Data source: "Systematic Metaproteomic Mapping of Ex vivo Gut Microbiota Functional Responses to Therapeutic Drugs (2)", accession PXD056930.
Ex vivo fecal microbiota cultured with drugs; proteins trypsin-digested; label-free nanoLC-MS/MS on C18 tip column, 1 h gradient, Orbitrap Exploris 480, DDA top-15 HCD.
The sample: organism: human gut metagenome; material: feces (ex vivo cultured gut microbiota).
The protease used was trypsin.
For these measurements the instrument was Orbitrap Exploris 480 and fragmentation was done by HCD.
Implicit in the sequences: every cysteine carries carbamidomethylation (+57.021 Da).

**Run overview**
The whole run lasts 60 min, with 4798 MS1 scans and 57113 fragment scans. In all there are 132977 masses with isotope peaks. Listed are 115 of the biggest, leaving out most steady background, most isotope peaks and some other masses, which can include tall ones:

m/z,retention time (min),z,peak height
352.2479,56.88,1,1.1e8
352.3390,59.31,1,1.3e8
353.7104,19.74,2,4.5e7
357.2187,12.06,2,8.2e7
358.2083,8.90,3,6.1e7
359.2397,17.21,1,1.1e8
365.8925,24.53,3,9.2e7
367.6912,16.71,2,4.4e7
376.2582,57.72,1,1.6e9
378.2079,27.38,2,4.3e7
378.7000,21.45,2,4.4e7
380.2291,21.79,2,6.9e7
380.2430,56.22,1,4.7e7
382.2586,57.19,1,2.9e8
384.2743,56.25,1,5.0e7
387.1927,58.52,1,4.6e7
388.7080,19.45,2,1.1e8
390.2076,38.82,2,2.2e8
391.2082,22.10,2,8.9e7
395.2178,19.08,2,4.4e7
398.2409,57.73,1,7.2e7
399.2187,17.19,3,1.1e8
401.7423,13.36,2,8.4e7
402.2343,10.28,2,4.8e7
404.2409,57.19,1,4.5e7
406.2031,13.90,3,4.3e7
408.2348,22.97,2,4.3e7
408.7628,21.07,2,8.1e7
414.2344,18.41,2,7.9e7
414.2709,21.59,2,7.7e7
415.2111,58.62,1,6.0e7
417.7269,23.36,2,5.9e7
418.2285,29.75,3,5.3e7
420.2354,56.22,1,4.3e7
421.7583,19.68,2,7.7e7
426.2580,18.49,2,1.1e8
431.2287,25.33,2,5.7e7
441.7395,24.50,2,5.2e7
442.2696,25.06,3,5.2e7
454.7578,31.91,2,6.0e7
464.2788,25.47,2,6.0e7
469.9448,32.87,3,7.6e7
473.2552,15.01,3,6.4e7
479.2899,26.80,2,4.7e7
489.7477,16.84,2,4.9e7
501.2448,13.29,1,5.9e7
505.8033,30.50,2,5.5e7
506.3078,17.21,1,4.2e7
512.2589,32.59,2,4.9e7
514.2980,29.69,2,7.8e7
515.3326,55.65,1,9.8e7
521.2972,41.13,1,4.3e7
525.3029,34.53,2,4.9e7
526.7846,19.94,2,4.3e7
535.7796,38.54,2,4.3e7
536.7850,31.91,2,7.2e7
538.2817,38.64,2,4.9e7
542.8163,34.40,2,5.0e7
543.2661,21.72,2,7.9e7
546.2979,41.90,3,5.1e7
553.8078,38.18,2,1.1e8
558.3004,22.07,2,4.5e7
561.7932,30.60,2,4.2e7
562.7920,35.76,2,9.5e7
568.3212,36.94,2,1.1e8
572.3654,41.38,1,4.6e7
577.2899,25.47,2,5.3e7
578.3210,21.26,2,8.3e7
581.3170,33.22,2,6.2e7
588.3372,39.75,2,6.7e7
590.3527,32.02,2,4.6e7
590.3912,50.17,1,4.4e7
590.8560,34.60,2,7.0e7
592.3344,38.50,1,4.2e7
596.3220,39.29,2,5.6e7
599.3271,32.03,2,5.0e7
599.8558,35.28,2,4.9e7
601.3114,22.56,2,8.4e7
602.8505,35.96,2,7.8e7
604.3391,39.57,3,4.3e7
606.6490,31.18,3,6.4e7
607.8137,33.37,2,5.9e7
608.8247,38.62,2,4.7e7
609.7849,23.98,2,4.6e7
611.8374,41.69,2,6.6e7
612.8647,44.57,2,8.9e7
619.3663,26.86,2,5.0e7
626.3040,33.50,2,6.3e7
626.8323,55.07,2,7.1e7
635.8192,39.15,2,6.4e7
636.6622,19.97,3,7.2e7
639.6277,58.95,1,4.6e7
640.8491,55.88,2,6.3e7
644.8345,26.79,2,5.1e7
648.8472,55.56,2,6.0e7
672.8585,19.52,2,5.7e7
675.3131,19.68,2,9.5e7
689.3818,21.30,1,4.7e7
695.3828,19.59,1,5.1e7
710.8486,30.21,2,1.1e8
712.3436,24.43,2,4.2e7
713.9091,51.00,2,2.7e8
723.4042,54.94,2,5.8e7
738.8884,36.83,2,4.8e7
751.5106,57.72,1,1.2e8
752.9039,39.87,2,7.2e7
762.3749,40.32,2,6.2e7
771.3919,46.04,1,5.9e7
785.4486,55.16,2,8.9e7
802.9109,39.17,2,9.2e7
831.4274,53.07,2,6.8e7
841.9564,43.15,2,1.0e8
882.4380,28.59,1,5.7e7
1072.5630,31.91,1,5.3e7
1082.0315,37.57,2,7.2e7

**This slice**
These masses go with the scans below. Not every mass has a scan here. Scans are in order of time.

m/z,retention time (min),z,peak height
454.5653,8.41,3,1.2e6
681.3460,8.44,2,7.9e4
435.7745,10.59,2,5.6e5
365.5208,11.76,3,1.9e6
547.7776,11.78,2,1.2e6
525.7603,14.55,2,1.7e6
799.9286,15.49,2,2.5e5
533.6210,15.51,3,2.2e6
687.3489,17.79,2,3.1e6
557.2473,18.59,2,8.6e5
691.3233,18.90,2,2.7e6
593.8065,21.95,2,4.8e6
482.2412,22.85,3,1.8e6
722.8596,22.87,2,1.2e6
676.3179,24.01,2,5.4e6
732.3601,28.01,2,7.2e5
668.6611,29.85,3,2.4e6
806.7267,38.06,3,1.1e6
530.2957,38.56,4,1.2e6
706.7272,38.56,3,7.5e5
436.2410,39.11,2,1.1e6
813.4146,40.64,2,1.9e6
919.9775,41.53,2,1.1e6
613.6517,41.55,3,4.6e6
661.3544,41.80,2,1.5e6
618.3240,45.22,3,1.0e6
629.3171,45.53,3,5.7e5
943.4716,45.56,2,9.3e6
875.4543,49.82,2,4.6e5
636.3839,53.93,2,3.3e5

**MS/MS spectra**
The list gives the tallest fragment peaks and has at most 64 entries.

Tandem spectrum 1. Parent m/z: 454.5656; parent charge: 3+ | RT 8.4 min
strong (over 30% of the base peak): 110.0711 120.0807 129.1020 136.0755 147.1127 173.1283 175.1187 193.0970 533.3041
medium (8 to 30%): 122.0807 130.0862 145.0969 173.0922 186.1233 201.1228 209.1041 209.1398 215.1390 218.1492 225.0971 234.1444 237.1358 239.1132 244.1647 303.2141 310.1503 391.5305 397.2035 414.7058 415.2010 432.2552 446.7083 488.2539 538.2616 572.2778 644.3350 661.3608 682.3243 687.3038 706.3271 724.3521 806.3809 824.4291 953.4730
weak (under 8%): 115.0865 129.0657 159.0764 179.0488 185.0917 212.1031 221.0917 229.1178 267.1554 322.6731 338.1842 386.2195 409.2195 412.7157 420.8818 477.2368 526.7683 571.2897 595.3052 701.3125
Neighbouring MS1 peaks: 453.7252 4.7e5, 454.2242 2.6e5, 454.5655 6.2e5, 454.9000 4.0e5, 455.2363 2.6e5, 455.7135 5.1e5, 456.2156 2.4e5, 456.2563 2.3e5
Candidate: TAHVEYQTEKR [firm]
Fragment ions: 175.1187 -> y1, 303.2141 -> y2, 432.2552 -> y3, 533.3041 -> y4, 267.1554 -> y4^2, 661.3608 -> y5, 824.4291 -> y6, 412.7157 -> y6^2, 953.4730 -> y7, 477.2368 -> y7^2, 526.7683 -> y8^2, 595.3052 -> y9^2, 397.2035 -> y9^3, 420.8818 -> y10^3, 173.0922 -> b2, 310.1503 -> b3, 409.2195 -> b4, 538.2616 -> b5, 644.3350 -> y5-17, 322.6731 -> y5-17^2, 145.0969 -> a2, 110.0711 -> imm H, 136.0755 -> imm Y

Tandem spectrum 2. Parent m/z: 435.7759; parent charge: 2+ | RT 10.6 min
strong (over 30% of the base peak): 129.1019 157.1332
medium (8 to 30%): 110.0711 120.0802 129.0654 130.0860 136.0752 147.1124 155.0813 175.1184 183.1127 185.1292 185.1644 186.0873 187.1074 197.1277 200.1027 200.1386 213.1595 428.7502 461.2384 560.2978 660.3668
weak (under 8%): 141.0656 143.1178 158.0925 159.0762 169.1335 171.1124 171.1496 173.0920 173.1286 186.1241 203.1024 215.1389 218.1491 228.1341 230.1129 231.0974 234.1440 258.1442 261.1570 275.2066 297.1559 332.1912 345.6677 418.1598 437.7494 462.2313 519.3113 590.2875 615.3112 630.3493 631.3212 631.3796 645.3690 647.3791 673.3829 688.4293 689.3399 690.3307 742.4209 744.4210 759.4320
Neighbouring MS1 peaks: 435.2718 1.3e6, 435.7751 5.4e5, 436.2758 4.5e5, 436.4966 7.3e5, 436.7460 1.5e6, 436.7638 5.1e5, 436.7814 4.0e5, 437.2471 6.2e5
Candidate: unknown

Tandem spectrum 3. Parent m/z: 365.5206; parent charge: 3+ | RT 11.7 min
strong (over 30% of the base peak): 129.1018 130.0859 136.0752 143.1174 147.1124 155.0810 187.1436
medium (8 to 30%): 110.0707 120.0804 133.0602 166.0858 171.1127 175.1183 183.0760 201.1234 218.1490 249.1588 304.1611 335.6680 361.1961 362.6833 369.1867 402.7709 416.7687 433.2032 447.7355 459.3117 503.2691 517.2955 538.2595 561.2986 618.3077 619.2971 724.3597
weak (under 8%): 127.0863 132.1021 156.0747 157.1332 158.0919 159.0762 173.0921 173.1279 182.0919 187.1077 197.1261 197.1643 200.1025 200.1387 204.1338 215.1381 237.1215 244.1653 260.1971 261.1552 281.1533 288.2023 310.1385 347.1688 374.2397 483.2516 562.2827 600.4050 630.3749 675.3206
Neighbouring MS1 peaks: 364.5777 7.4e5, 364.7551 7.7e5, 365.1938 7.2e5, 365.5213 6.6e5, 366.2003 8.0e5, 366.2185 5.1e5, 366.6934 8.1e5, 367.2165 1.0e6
Candidate: EAGLYKEER [firm]
Fragment ions: 175.1183 -> y1, 304.1611 -> y2, 433.2032 -> y3, 561.2986 -> y4, 281.1533 -> y4^2, 724.3597 -> y5, 362.6833 -> y5^2, 447.7355 -> y7^2, 483.2516 -> y8^2, 158.0919 -> y1-17, 183.0760 -> b2-18, 173.0921 -> a2, 136.0752 -> imm Y

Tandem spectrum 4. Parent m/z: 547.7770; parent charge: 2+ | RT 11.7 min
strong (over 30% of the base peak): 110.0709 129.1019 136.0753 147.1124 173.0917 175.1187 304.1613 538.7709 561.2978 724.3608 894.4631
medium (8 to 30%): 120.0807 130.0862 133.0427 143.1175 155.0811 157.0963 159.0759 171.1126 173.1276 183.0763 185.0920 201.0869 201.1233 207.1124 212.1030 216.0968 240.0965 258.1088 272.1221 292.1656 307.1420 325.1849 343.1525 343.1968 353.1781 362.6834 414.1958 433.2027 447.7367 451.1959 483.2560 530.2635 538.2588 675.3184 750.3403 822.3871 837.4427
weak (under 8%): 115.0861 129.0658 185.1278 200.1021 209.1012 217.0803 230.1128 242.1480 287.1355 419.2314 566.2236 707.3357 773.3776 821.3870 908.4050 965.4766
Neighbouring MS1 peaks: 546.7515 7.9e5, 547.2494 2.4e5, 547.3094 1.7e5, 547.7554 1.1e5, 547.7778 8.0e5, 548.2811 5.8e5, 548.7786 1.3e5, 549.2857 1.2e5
The same neutral mass as scan 3, at another charge and at about the same time. Recurring here: that scan's y1, y2, y3, y4, y5, y5^2, y7^2 and y8^2.
Candidate: EAGLYKEER [firm]
Fragment ions: 175.1187 -> y1, 304.1613 -> y2, 433.2027 -> y3, 561.2978 -> y4, 724.3608 -> y5, 362.6834 -> y5^2, 837.4427 -> y6, 894.4631 -> y7, 447.7367 -> y7^2, 483.2560 -> y8^2, 201.0869 -> b2, 258.1088 -> b3, 287.1355 -> y2-17, 707.3357 -> y5-17, 183.0763 -> b2-18, 240.0965 -> b3-18, 353.1781 -> b4-18, 773.3776 -> b7-18, 173.0917 -> a2, 230.1128 -> a3, 538.7709 -> prec-18^2, 129.0658 -> int(AG), 143.1175 -> int(GL-28), 171.1126 -> int(GL), 242.1480 -> int(AGL), 292.1656 -> int(YK), 136.0753 -> imm Y

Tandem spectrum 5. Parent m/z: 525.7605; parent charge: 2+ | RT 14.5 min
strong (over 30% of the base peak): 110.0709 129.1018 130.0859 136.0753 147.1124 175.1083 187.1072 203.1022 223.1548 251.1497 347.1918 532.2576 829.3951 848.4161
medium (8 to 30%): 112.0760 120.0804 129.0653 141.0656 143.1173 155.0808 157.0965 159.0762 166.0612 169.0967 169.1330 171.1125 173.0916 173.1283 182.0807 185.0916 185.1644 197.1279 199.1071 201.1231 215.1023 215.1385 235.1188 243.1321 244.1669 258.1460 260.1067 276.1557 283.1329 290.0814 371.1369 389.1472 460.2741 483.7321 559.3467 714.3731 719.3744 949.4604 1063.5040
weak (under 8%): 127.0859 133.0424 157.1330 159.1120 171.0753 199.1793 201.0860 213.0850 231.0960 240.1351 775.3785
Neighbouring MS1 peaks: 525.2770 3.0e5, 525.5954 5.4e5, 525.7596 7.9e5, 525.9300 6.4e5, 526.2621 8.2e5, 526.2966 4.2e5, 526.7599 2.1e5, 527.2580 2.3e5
Candidate: TTECVIAEK [firm]
Fragment ions: 147.1124 -> y1, 276.1557 -> y2, 347.1918 -> y3, 460.2741 -> y4, 559.3467 -> y5, 719.3744 -> y6, 848.4161 -> y7, 949.4604 -> y8, 203.1022 -> b2, 129.1018 -> y1-18, 130.0859 -> y1-17, 258.1460 -> y2-18, 185.0916 -> b2-18, 175.1083 -> a2, 371.1369 -> int(ECV-18), 389.1472 -> int(ECV), 133.0424 -> imm C(cam)

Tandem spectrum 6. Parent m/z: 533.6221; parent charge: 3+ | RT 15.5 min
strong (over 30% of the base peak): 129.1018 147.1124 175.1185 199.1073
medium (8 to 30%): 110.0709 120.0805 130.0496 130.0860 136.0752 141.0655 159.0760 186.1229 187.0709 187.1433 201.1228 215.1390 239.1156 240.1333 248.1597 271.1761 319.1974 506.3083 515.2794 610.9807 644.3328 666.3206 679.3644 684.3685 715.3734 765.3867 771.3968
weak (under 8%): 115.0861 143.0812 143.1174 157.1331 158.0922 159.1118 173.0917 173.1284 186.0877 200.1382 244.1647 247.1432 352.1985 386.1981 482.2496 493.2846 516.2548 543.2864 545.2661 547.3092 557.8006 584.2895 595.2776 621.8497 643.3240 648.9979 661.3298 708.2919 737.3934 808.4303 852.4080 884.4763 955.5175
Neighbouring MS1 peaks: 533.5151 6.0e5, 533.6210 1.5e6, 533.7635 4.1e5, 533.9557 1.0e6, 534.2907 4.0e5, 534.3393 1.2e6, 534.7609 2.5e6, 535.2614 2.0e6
Candidate: GSGKGGTVALSHDATIK [firm]
Fragment ions: 147.1124 -> y1, 547.3092 -> y5, 684.3685 -> y6, 771.3968 -> y7, 386.1981 -> y7^2, 884.4763 -> y8, 955.5175 -> y9, 545.2661 -> b7, 644.3328 -> b8, 715.3734 -> b9, 584.2895 -> b13^2, 129.1018 -> y1-18, 130.0860 -> y1-17, 661.3298 -> b15-18^2, 110.0709 -> imm H

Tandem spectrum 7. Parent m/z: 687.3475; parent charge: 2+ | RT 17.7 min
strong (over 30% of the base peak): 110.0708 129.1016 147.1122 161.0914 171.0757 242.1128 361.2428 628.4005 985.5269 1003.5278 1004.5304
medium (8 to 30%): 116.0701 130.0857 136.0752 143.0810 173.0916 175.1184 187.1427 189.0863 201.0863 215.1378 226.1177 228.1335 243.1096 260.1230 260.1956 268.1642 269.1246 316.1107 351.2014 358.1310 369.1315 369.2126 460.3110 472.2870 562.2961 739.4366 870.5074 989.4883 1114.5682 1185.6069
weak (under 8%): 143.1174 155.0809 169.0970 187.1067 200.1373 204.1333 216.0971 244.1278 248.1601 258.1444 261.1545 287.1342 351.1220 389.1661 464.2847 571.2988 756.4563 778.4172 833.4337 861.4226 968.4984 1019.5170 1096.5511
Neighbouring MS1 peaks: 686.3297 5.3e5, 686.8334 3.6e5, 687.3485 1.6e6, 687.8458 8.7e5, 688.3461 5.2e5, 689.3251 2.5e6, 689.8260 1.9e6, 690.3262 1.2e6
Candidate: STAEDNQPAVTIK [firm]
Fragment ions: 147.1122 -> y1, 260.1956 -> y2, 361.2428 -> y3, 460.3110 -> y4, 628.4005 -> y6, 756.4563 -> y7, 870.5074 -> y8, 985.5269 -> y9, 1114.5682 -> y10, 1185.6069 -> y11, 189.0863 -> b2, 260.1230 -> b3, 389.1661 -> b4, 129.1016 -> y1-18, 130.0857 -> y1-17, 739.4366 -> y7-17, 968.4984 -> y9-17, 1096.5511 -> y10-18, 171.0757 -> b2-18, 242.1128 -> b3-18, 161.0914 -> a2, 155.0809 -> int(TA-18), 169.0970 -> int(PA), 173.0916 -> int(TA), 187.1427 -> int(TI-28), 201.0863 -> int(AE), 215.1378 -> int(TI), 226.1177 -> int(QP), 243.1096 -> int(NQ), 268.1642 -> int(PAV), 316.1107 -> int(AED), 369.2126 -> int(PAVT)

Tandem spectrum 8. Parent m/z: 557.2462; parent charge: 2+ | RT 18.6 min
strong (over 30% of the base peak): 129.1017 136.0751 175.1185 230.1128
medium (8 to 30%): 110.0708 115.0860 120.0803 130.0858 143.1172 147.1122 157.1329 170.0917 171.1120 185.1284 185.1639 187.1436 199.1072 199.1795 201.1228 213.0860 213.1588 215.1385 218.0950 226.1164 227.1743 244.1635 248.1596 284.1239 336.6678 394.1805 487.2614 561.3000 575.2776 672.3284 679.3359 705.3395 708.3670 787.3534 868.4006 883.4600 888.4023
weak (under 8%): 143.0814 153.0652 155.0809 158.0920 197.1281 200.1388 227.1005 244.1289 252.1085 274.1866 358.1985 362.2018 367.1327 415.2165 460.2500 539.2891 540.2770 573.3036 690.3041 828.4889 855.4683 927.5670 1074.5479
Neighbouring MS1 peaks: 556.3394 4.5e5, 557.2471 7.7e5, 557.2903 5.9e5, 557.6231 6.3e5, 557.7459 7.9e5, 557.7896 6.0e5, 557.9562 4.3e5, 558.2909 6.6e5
Candidate: NMYDEVNTK [good]
Fragment ions: 147.1122 -> y1, 248.1596 -> y2, 362.2018 -> y3, 705.3395 -> y6, 868.4006 -> y7, 129.1017 -> y1-18, 130.0858 -> y1-17, 218.0950 -> a2, 136.0751 -> imm Y

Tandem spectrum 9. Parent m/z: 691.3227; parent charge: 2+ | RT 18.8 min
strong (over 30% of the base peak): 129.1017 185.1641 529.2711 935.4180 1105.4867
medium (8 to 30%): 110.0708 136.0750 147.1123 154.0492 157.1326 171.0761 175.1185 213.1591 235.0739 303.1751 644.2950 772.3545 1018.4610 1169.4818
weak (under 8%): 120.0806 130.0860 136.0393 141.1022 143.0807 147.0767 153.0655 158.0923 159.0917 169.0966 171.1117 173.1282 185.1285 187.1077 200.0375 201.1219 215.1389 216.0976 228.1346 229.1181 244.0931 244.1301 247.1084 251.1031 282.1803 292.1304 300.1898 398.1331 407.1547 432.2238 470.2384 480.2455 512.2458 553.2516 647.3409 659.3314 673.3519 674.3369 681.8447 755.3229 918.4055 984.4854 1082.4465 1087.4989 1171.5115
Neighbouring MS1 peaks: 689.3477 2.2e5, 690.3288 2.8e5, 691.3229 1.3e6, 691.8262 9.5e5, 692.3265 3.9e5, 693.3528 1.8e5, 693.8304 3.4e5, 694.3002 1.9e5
Candidate: no reliable match

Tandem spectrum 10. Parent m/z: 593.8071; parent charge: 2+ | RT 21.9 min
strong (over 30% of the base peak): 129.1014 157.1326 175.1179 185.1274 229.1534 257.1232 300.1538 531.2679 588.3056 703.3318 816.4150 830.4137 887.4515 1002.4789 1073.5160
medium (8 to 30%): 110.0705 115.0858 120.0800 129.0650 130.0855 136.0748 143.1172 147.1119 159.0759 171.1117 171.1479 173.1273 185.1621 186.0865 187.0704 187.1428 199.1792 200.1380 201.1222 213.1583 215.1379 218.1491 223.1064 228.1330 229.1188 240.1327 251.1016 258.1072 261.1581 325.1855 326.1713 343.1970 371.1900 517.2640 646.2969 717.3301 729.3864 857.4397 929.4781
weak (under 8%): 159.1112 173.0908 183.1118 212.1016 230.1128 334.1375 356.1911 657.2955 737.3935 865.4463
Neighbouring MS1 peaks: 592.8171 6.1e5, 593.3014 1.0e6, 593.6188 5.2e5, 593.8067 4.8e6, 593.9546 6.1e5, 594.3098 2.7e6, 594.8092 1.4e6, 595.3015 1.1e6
Candidate: AGQVLADGPAMR selected as M+1 [firm]
Fragment ions: 175.1179 -> y1, 531.2679 -> y5, 646.2969 -> y6, 717.3301 -> y7, 830.4137 -> y8, 929.4781 -> y9, 129.0650 -> b2, 257.1232 -> b3, 356.1911 -> b4

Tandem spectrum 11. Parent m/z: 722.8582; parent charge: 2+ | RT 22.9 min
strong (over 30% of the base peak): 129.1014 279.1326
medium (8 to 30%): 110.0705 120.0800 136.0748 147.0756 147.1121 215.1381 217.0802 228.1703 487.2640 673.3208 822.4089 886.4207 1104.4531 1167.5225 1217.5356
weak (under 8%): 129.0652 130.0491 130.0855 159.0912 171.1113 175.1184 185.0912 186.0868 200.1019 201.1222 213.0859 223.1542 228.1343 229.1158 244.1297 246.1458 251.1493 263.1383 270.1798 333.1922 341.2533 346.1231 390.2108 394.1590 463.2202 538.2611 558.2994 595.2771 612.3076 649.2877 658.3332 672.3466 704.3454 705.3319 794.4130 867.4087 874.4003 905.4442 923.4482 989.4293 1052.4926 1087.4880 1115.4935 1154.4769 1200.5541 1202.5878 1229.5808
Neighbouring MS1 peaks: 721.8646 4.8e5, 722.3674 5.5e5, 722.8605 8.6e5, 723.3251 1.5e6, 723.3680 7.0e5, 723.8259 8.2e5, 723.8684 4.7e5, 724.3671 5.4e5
Candidate: VKLDDSDNAPGWK [firm]
Fragment ions: 147.1121 -> y1, 333.1922 -> y2, 390.2108 -> y3, 487.2640 -> y4, 558.2994 -> y5, 672.3466 -> y6, 874.4003 -> y8, 989.4293 -> y9, 1104.4531 -> y10, 1217.5356 -> y11, 673.3208 -> y12^2, 228.1703 -> b2, 341.2533 -> b3, 658.3332 -> b6, 129.1014 -> y1-18, 130.0855 -> y1-17, 159.0912 -> imm W

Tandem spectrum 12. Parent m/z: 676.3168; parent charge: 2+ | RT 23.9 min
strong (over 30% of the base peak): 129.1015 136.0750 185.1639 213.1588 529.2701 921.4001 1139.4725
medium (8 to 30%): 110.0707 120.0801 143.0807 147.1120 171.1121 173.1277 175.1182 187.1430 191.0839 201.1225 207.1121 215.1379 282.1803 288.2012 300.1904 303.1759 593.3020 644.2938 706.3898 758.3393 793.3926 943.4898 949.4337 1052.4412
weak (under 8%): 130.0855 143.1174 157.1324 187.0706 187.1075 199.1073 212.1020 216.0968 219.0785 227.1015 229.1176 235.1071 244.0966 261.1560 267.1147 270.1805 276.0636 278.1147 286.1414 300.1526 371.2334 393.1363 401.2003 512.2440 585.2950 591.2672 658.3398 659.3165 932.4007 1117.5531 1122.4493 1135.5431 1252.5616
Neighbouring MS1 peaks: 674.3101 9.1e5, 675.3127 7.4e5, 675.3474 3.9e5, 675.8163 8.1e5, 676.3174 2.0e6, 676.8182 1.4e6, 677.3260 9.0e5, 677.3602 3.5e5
Candidate: VLSMYNDPEQR [firm]
Fragment ions: 175.1182 -> y1, 303.1759 -> y2, 529.2701 -> y4, 644.2938 -> y5, 758.3393 -> y6, 921.4001 -> y7, 1052.4412 -> y8, 1139.4725 -> y9, 1252.5616 -> y10, 213.1588 -> b2, 300.1904 -> b3, 512.2440 -> y4-17, 1122.4493 -> y9-17, 282.1803 -> b3-18, 185.1639 -> a2, 173.1277 -> int(LS-28), 191.0839 -> int(SM-28), 199.1073 -> int(PE-28), 201.1225 -> int(LS), 219.0785 -> int(SM), 227.1015 -> int(PE), 278.1147 -> int(YN), 393.1363 -> int(YND), 136.0750 -> imm Y

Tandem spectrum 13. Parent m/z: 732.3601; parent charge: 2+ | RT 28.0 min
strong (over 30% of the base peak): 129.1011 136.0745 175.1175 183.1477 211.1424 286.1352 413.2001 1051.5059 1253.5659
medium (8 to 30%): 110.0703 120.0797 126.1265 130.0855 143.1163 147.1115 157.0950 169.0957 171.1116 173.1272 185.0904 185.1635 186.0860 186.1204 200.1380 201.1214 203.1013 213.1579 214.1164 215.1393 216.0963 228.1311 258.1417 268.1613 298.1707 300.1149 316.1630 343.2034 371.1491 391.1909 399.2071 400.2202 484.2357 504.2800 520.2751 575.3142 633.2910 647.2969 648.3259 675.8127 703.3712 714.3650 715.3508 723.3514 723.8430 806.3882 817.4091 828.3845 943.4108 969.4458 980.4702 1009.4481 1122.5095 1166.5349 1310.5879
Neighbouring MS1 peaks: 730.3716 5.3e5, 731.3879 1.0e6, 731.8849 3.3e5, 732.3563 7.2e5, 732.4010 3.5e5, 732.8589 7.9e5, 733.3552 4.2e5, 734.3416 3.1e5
Candidate: no confident match

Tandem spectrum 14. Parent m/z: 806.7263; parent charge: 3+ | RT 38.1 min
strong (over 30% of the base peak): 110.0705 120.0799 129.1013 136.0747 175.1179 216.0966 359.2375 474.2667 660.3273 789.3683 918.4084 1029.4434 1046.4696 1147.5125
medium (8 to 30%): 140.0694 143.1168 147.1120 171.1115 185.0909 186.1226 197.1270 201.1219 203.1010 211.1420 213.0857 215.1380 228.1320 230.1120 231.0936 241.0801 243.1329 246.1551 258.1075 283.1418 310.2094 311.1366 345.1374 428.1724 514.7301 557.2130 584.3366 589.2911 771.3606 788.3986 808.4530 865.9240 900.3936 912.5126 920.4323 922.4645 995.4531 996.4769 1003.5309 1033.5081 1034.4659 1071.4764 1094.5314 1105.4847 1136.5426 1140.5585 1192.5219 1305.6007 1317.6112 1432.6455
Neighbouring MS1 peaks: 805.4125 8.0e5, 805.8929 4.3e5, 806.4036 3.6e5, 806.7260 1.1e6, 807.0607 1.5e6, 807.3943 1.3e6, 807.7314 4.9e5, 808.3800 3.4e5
Candidate: ETSQELGKLDGLTQEEADDIAR [firm]
Fragment ions: 175.1179 -> y1, 246.1551 -> y2, 359.2375 -> y3, 474.2667 -> y4, 589.2911 -> y5, 660.3273 -> y6, 789.3683 -> y7, 918.4084 -> y8, 1046.4696 -> y9, 1147.5125 -> y10, 1317.6112 -> y12, 1432.6455 -> y13, 865.9240 -> y16^2, 922.4645 -> y17^2, 1094.5314 -> y20^2, 231.0936 -> b2, 771.3606 -> y7-18, 900.3936 -> y8-18, 1029.4434 -> y9-17, 514.7301 -> y9-18^2, 1136.5426 -> y21-17^2, 213.0857 -> b2-18, 428.1724 -> b4-18, 557.2130 -> b5-18, 203.1010 -> a2, 143.1168 -> int(LG-28), 171.1115 -> int(LG), 186.1226 -> int(GK), 197.1270 -> int(LT-18), 215.1380 -> int(LT), 216.0966 -> int(SQ), 230.1120 -> int(TQ), 243.1329 -> int(EL), 258.1075 -> int(QE), 345.1374 -> int(SQE)

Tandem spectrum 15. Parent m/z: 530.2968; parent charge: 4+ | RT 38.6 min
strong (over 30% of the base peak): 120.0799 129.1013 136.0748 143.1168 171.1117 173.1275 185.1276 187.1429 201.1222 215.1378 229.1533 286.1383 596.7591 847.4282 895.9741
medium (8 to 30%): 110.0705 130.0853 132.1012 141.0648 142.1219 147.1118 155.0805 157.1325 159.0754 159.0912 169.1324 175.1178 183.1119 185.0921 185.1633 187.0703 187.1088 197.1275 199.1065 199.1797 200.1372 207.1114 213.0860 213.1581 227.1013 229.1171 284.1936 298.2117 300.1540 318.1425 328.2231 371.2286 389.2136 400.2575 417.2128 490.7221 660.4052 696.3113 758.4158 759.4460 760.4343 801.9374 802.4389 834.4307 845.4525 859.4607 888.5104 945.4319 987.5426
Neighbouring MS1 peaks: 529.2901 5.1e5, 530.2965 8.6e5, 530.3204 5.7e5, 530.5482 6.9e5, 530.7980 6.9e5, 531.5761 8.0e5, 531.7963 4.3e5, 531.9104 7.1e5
Candidate: ITITSSGTLEKDEIDRLVK [good]
Fragment ions: 147.1118 -> y1, 987.5426 -> y8, 758.4158 -> y13^2, 801.9374 -> y14^2, 845.4525 -> y15^2, 895.9741 -> y16^2, 215.1378 -> b2, 328.2231 -> b3, 129.1013 -> y1-18, 130.0853 -> y1-17, 229.1533 -> y2-17, 197.1275 -> b2-18, 187.1429 -> a2, 371.2286 -> int(LEK), 802.4389 -> y14^2 13C

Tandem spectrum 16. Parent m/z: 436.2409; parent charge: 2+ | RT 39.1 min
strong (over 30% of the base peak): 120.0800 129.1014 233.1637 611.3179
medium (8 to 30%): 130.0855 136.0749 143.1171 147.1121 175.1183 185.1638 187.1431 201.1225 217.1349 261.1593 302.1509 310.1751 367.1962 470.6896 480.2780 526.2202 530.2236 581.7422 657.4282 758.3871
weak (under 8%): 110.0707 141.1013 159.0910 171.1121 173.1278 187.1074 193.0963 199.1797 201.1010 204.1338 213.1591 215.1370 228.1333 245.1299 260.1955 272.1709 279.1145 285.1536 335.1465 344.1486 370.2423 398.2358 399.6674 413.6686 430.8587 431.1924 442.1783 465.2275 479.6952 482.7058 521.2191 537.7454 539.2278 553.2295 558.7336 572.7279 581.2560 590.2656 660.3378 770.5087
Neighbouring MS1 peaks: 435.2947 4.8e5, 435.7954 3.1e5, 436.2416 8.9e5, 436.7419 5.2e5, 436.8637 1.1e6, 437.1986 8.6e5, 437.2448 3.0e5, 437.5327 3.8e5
Candidate: LFMLGYK [fair] / LFMIYGK [speculative]
Fragment ions, assuming the first: 147.1121 -> y1, 310.1751 -> y2, 367.1962 -> y3, 480.2780 -> y4, 611.3179 -> y5, 758.3871 -> y6, 261.1593 -> b2, 129.1014 -> y1-18, 130.0855 -> y1-17, 233.1637 -> a2, 143.1171 -> int(LG-28), 171.1121 -> int(LG), 217.1349 -> int(ML-28), 245.1299 -> int(ML), 279.1145 -> int(FM), 302.1509 -> int(MLG), 120.0800 -> imm F, 136.0749 -> imm Y

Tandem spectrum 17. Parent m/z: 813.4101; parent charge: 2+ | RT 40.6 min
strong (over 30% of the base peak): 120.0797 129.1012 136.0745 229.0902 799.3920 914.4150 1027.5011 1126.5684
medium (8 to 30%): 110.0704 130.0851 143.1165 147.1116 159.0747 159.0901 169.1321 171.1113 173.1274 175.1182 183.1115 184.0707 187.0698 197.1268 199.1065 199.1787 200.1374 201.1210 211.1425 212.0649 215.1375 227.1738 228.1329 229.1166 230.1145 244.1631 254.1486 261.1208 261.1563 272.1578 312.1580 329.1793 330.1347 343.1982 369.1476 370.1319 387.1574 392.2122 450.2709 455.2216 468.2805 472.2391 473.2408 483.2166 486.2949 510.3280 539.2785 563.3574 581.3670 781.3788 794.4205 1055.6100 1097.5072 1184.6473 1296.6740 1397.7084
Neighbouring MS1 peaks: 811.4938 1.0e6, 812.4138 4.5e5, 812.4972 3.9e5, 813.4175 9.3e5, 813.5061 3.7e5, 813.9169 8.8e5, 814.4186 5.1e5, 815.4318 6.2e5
Candidate: NNTGLVIDPYFSGTK [firm]
Fragment ions: 147.1116 -> y1, 392.2122 -> y4, 539.2785 -> y5, 799.3920 -> y7, 914.4150 -> y8, 1027.5011 -> y9, 1126.5684 -> y10, 1296.6740 -> y12, 1397.7084 -> y13, 229.0902 -> b2, 330.1347 -> b3, 387.1574 -> b4, 129.1012 -> y1-18, 130.0851 -> y1-17, 781.3788 -> y7-18, 212.0649 -> b2-17, 369.1476 -> b4-18, 370.1319 -> b4-17, 483.2166 -> b5-17, 143.1165 -> int(GL-28), 159.0747 -> int(TG), 171.1113 -> int(GL), 201.1210 -> int(ID-28), 229.1166 -> int(ID), 254.1486 -> int(TGL-18), 261.1208 -> int(PY), 272.1578 -> int(TGL), 120.0797 -> imm F, 136.0745 -> imm Y

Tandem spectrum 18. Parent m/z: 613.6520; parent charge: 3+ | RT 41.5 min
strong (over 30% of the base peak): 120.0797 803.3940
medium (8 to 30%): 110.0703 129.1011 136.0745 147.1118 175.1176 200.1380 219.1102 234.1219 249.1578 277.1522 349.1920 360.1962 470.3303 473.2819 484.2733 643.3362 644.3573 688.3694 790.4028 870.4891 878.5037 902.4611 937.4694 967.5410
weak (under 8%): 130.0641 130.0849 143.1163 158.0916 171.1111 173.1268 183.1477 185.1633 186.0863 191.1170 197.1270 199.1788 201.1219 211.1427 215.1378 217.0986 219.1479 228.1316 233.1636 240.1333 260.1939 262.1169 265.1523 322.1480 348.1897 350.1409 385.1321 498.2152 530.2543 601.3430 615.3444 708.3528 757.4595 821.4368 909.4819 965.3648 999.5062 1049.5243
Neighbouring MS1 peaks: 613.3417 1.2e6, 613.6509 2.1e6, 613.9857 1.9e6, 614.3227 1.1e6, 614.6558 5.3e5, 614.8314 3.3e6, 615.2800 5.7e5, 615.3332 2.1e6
Candidate: KAGDTGIFFVDSQLGQR [firm]
Fragment ions: 175.1176 -> y1, 360.1962 -> y3, 473.2819 -> y4, 601.3430 -> y5, 688.3694 -> y6, 803.3940 -> y7, 902.4611 -> y8, 1049.5243 -> y9, 200.1380 -> b2, 530.2543 -> b6, 643.3362 -> b7, 790.4028 -> b8, 937.4694 -> b9, 158.0916 -> y1-17, 240.1333 -> b3-17, 120.0797 -> b3-18^2, 615.3444 -> a7, 909.4819 -> a9, 143.1163 -> int(GI-28), 171.1111 -> int(GI), 186.0863 -> int(GQ)

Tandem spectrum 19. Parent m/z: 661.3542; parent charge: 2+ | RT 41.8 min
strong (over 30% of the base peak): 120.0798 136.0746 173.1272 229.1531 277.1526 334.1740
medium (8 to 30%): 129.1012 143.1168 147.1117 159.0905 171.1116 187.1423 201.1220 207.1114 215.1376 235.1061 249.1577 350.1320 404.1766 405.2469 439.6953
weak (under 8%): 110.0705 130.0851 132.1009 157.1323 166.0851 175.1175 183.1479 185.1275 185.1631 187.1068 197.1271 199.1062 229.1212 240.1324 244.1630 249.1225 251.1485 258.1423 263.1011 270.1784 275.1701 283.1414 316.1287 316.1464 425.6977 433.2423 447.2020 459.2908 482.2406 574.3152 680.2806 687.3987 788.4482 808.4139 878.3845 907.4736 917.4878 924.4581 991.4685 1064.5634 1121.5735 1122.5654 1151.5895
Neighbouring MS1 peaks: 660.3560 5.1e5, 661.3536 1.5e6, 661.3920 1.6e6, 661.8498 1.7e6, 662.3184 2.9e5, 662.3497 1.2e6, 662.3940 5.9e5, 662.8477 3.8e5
Candidate: GLSFETLDAIQK [firm]
Fragment ions: 147.1117 -> y1, 275.1701 -> y2, 459.2908 -> y4, 574.3152 -> y5, 687.3987 -> y6, 788.4482 -> y7, 917.4878 -> y8, 1064.5634 -> y9, 1151.5895 -> y10, 171.1116 -> b2, 258.1423 -> b3, 129.1012 -> y1-18, 130.0851 -> y1-17, 240.1324 -> b3-18, 143.1168 -> a2, 120.0798 -> imm F

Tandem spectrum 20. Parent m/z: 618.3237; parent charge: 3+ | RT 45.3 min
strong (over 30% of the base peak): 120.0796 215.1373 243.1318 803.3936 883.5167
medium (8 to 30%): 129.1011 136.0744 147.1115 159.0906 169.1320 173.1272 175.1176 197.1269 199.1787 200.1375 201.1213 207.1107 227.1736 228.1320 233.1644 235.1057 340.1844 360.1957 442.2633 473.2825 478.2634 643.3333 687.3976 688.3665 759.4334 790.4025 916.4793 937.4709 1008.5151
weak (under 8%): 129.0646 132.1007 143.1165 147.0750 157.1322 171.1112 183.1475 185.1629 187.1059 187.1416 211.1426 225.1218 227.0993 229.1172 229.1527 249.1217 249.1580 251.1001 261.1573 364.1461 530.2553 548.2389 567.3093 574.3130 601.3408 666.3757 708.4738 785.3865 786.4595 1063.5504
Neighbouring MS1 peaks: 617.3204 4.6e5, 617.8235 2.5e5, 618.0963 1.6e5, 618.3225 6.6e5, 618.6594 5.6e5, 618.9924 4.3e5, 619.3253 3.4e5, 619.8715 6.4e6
Candidate: unidentified

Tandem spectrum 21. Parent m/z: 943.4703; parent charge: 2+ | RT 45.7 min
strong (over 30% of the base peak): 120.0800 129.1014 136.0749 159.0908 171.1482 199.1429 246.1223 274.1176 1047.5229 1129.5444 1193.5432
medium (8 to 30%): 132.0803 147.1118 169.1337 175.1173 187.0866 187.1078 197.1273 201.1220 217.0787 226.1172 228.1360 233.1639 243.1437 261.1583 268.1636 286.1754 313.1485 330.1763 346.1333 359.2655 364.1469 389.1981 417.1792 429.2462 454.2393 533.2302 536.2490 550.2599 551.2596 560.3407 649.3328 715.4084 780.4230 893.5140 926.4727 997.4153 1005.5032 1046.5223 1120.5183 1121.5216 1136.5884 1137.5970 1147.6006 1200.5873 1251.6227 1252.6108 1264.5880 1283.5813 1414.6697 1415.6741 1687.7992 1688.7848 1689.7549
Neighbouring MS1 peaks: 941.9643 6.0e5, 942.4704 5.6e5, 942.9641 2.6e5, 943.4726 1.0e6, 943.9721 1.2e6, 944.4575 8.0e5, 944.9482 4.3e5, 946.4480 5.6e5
Candidate: VVSWYDNEIGYSNKVL [firm]
Fragment ions: 359.2655 -> y3, 560.3407 -> y5, 780.4230 -> y7, 893.5140 -> y8, 1136.5884 -> y10, 1251.6227 -> y11, 1414.6697 -> y12, 1687.7992 -> y14, 199.1429 -> b2, 286.1754 -> b3, 268.1636 -> b3-18, 454.2393 -> b4-18, 171.1482 -> a2, 330.1763 -> int(SNK), 429.2462 -> int(SNKV), 536.2490 -> int(VSWY), 136.0749 -> imm Y, 159.0908 -> imm W, 1137.5970 -> y10 13C, 1415.6741 -> y12 13C

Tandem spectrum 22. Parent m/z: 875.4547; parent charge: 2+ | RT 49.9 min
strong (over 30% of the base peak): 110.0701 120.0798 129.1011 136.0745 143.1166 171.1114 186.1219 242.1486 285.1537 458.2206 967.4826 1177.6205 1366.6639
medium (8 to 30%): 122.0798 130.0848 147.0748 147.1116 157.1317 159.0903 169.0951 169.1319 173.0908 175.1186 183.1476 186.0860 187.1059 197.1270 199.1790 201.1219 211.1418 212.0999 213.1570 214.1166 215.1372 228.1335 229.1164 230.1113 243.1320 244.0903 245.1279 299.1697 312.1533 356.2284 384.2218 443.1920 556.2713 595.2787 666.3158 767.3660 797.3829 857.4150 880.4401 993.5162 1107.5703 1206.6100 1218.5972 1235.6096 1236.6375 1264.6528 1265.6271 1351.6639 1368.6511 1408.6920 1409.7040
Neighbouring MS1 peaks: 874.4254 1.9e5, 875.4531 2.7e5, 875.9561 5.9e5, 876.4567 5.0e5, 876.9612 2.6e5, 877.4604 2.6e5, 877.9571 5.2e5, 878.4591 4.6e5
Candidate: GLNVMQNLLTAHPDVQ [firm]
Fragment ions: 147.0748 -> y1, 458.2206 -> y4, 595.2787 -> y5, 666.3158 -> y6, 767.3660 -> y7, 880.4401 -> y8, 1107.5703 -> y10, 1366.6639 -> y12, 171.1114 -> b2, 285.1537 -> b3, 384.2218 -> b4, 228.1335 -> y2-18, 229.1164 -> y2-17, 1218.5972 -> y11-17, 143.1166 -> a2, 356.2284 -> a4, 312.1533 -> int(PDV), 110.0701 -> imm H

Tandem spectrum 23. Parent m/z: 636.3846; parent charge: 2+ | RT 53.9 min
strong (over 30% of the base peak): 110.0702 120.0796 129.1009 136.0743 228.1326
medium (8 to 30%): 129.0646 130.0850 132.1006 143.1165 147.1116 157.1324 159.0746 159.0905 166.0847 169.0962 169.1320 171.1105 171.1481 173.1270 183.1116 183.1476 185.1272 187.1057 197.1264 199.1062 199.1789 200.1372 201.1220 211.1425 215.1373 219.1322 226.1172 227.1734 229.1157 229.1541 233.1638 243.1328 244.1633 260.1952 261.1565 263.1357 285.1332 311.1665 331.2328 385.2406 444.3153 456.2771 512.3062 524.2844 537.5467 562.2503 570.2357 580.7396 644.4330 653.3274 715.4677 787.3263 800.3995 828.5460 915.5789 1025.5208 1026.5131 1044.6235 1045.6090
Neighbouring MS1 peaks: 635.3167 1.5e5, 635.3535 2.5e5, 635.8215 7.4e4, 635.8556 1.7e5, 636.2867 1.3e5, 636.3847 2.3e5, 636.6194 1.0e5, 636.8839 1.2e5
Candidate: GAVESIASILAIK [firm]
Fragment ions: 147.1116 -> y1, 260.1952 -> y2, 331.2328 -> y3, 444.3153 -> y4, 644.4330 -> y6, 715.4677 -> y7, 828.5460 -> y8, 915.5789 -> y9, 1044.6235 -> y10, 129.0646 -> b2, 228.1326 -> b3, 129.1009 -> y1-18, 130.0850 -> y1-17, 200.1372 -> a3, 385.2406 -> int(IASI)

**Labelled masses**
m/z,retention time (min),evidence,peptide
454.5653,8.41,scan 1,TAHVEYQTEKR
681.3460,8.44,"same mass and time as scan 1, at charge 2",TAHVEYQTEKR
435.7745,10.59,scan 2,unknown
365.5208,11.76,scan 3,EAGLYKEER
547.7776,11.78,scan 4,EAGLYKEER
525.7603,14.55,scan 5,TTECVIAEK
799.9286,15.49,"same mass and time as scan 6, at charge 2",GSGKGGTVALSHDATIK
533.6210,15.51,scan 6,GSGKGGTVALSHDATIK
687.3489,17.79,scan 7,STAEDNQPAVTIK
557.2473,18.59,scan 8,NMYDEVNTK
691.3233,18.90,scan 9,unknown
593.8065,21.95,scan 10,AGQVLADGPAMR selected as M+1
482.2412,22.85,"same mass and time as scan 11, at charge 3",VKLDDSDNAPGWK
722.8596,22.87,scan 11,VKLDDSDNAPGWK
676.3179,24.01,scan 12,VLSMYNDPEQR
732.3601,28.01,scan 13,unknown
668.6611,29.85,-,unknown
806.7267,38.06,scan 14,ETSQELGKLDGLTQEEADDIAR
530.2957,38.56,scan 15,ITITSSGTLEKDEIDRLVK
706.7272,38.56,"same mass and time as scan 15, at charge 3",ITITSSGTLEKDEIDRLVK
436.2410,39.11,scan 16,LFMLGYK (uncertain)
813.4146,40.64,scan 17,NNTGLVIDPYFSGTK
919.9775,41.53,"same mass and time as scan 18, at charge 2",KAGDTGIFFVDSQLGQR
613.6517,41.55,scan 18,KAGDTGIFFVDSQLGQR
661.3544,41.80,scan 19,GLSFETLDAIQK
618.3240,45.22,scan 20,unknown
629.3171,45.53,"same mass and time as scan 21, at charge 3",VVSWYDNEIGYSNKVL
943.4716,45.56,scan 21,VVSWYDNEIGYSNKVL
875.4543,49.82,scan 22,GLNVMQNLLTAHPDVQ
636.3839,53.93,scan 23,GAVESIASILAIK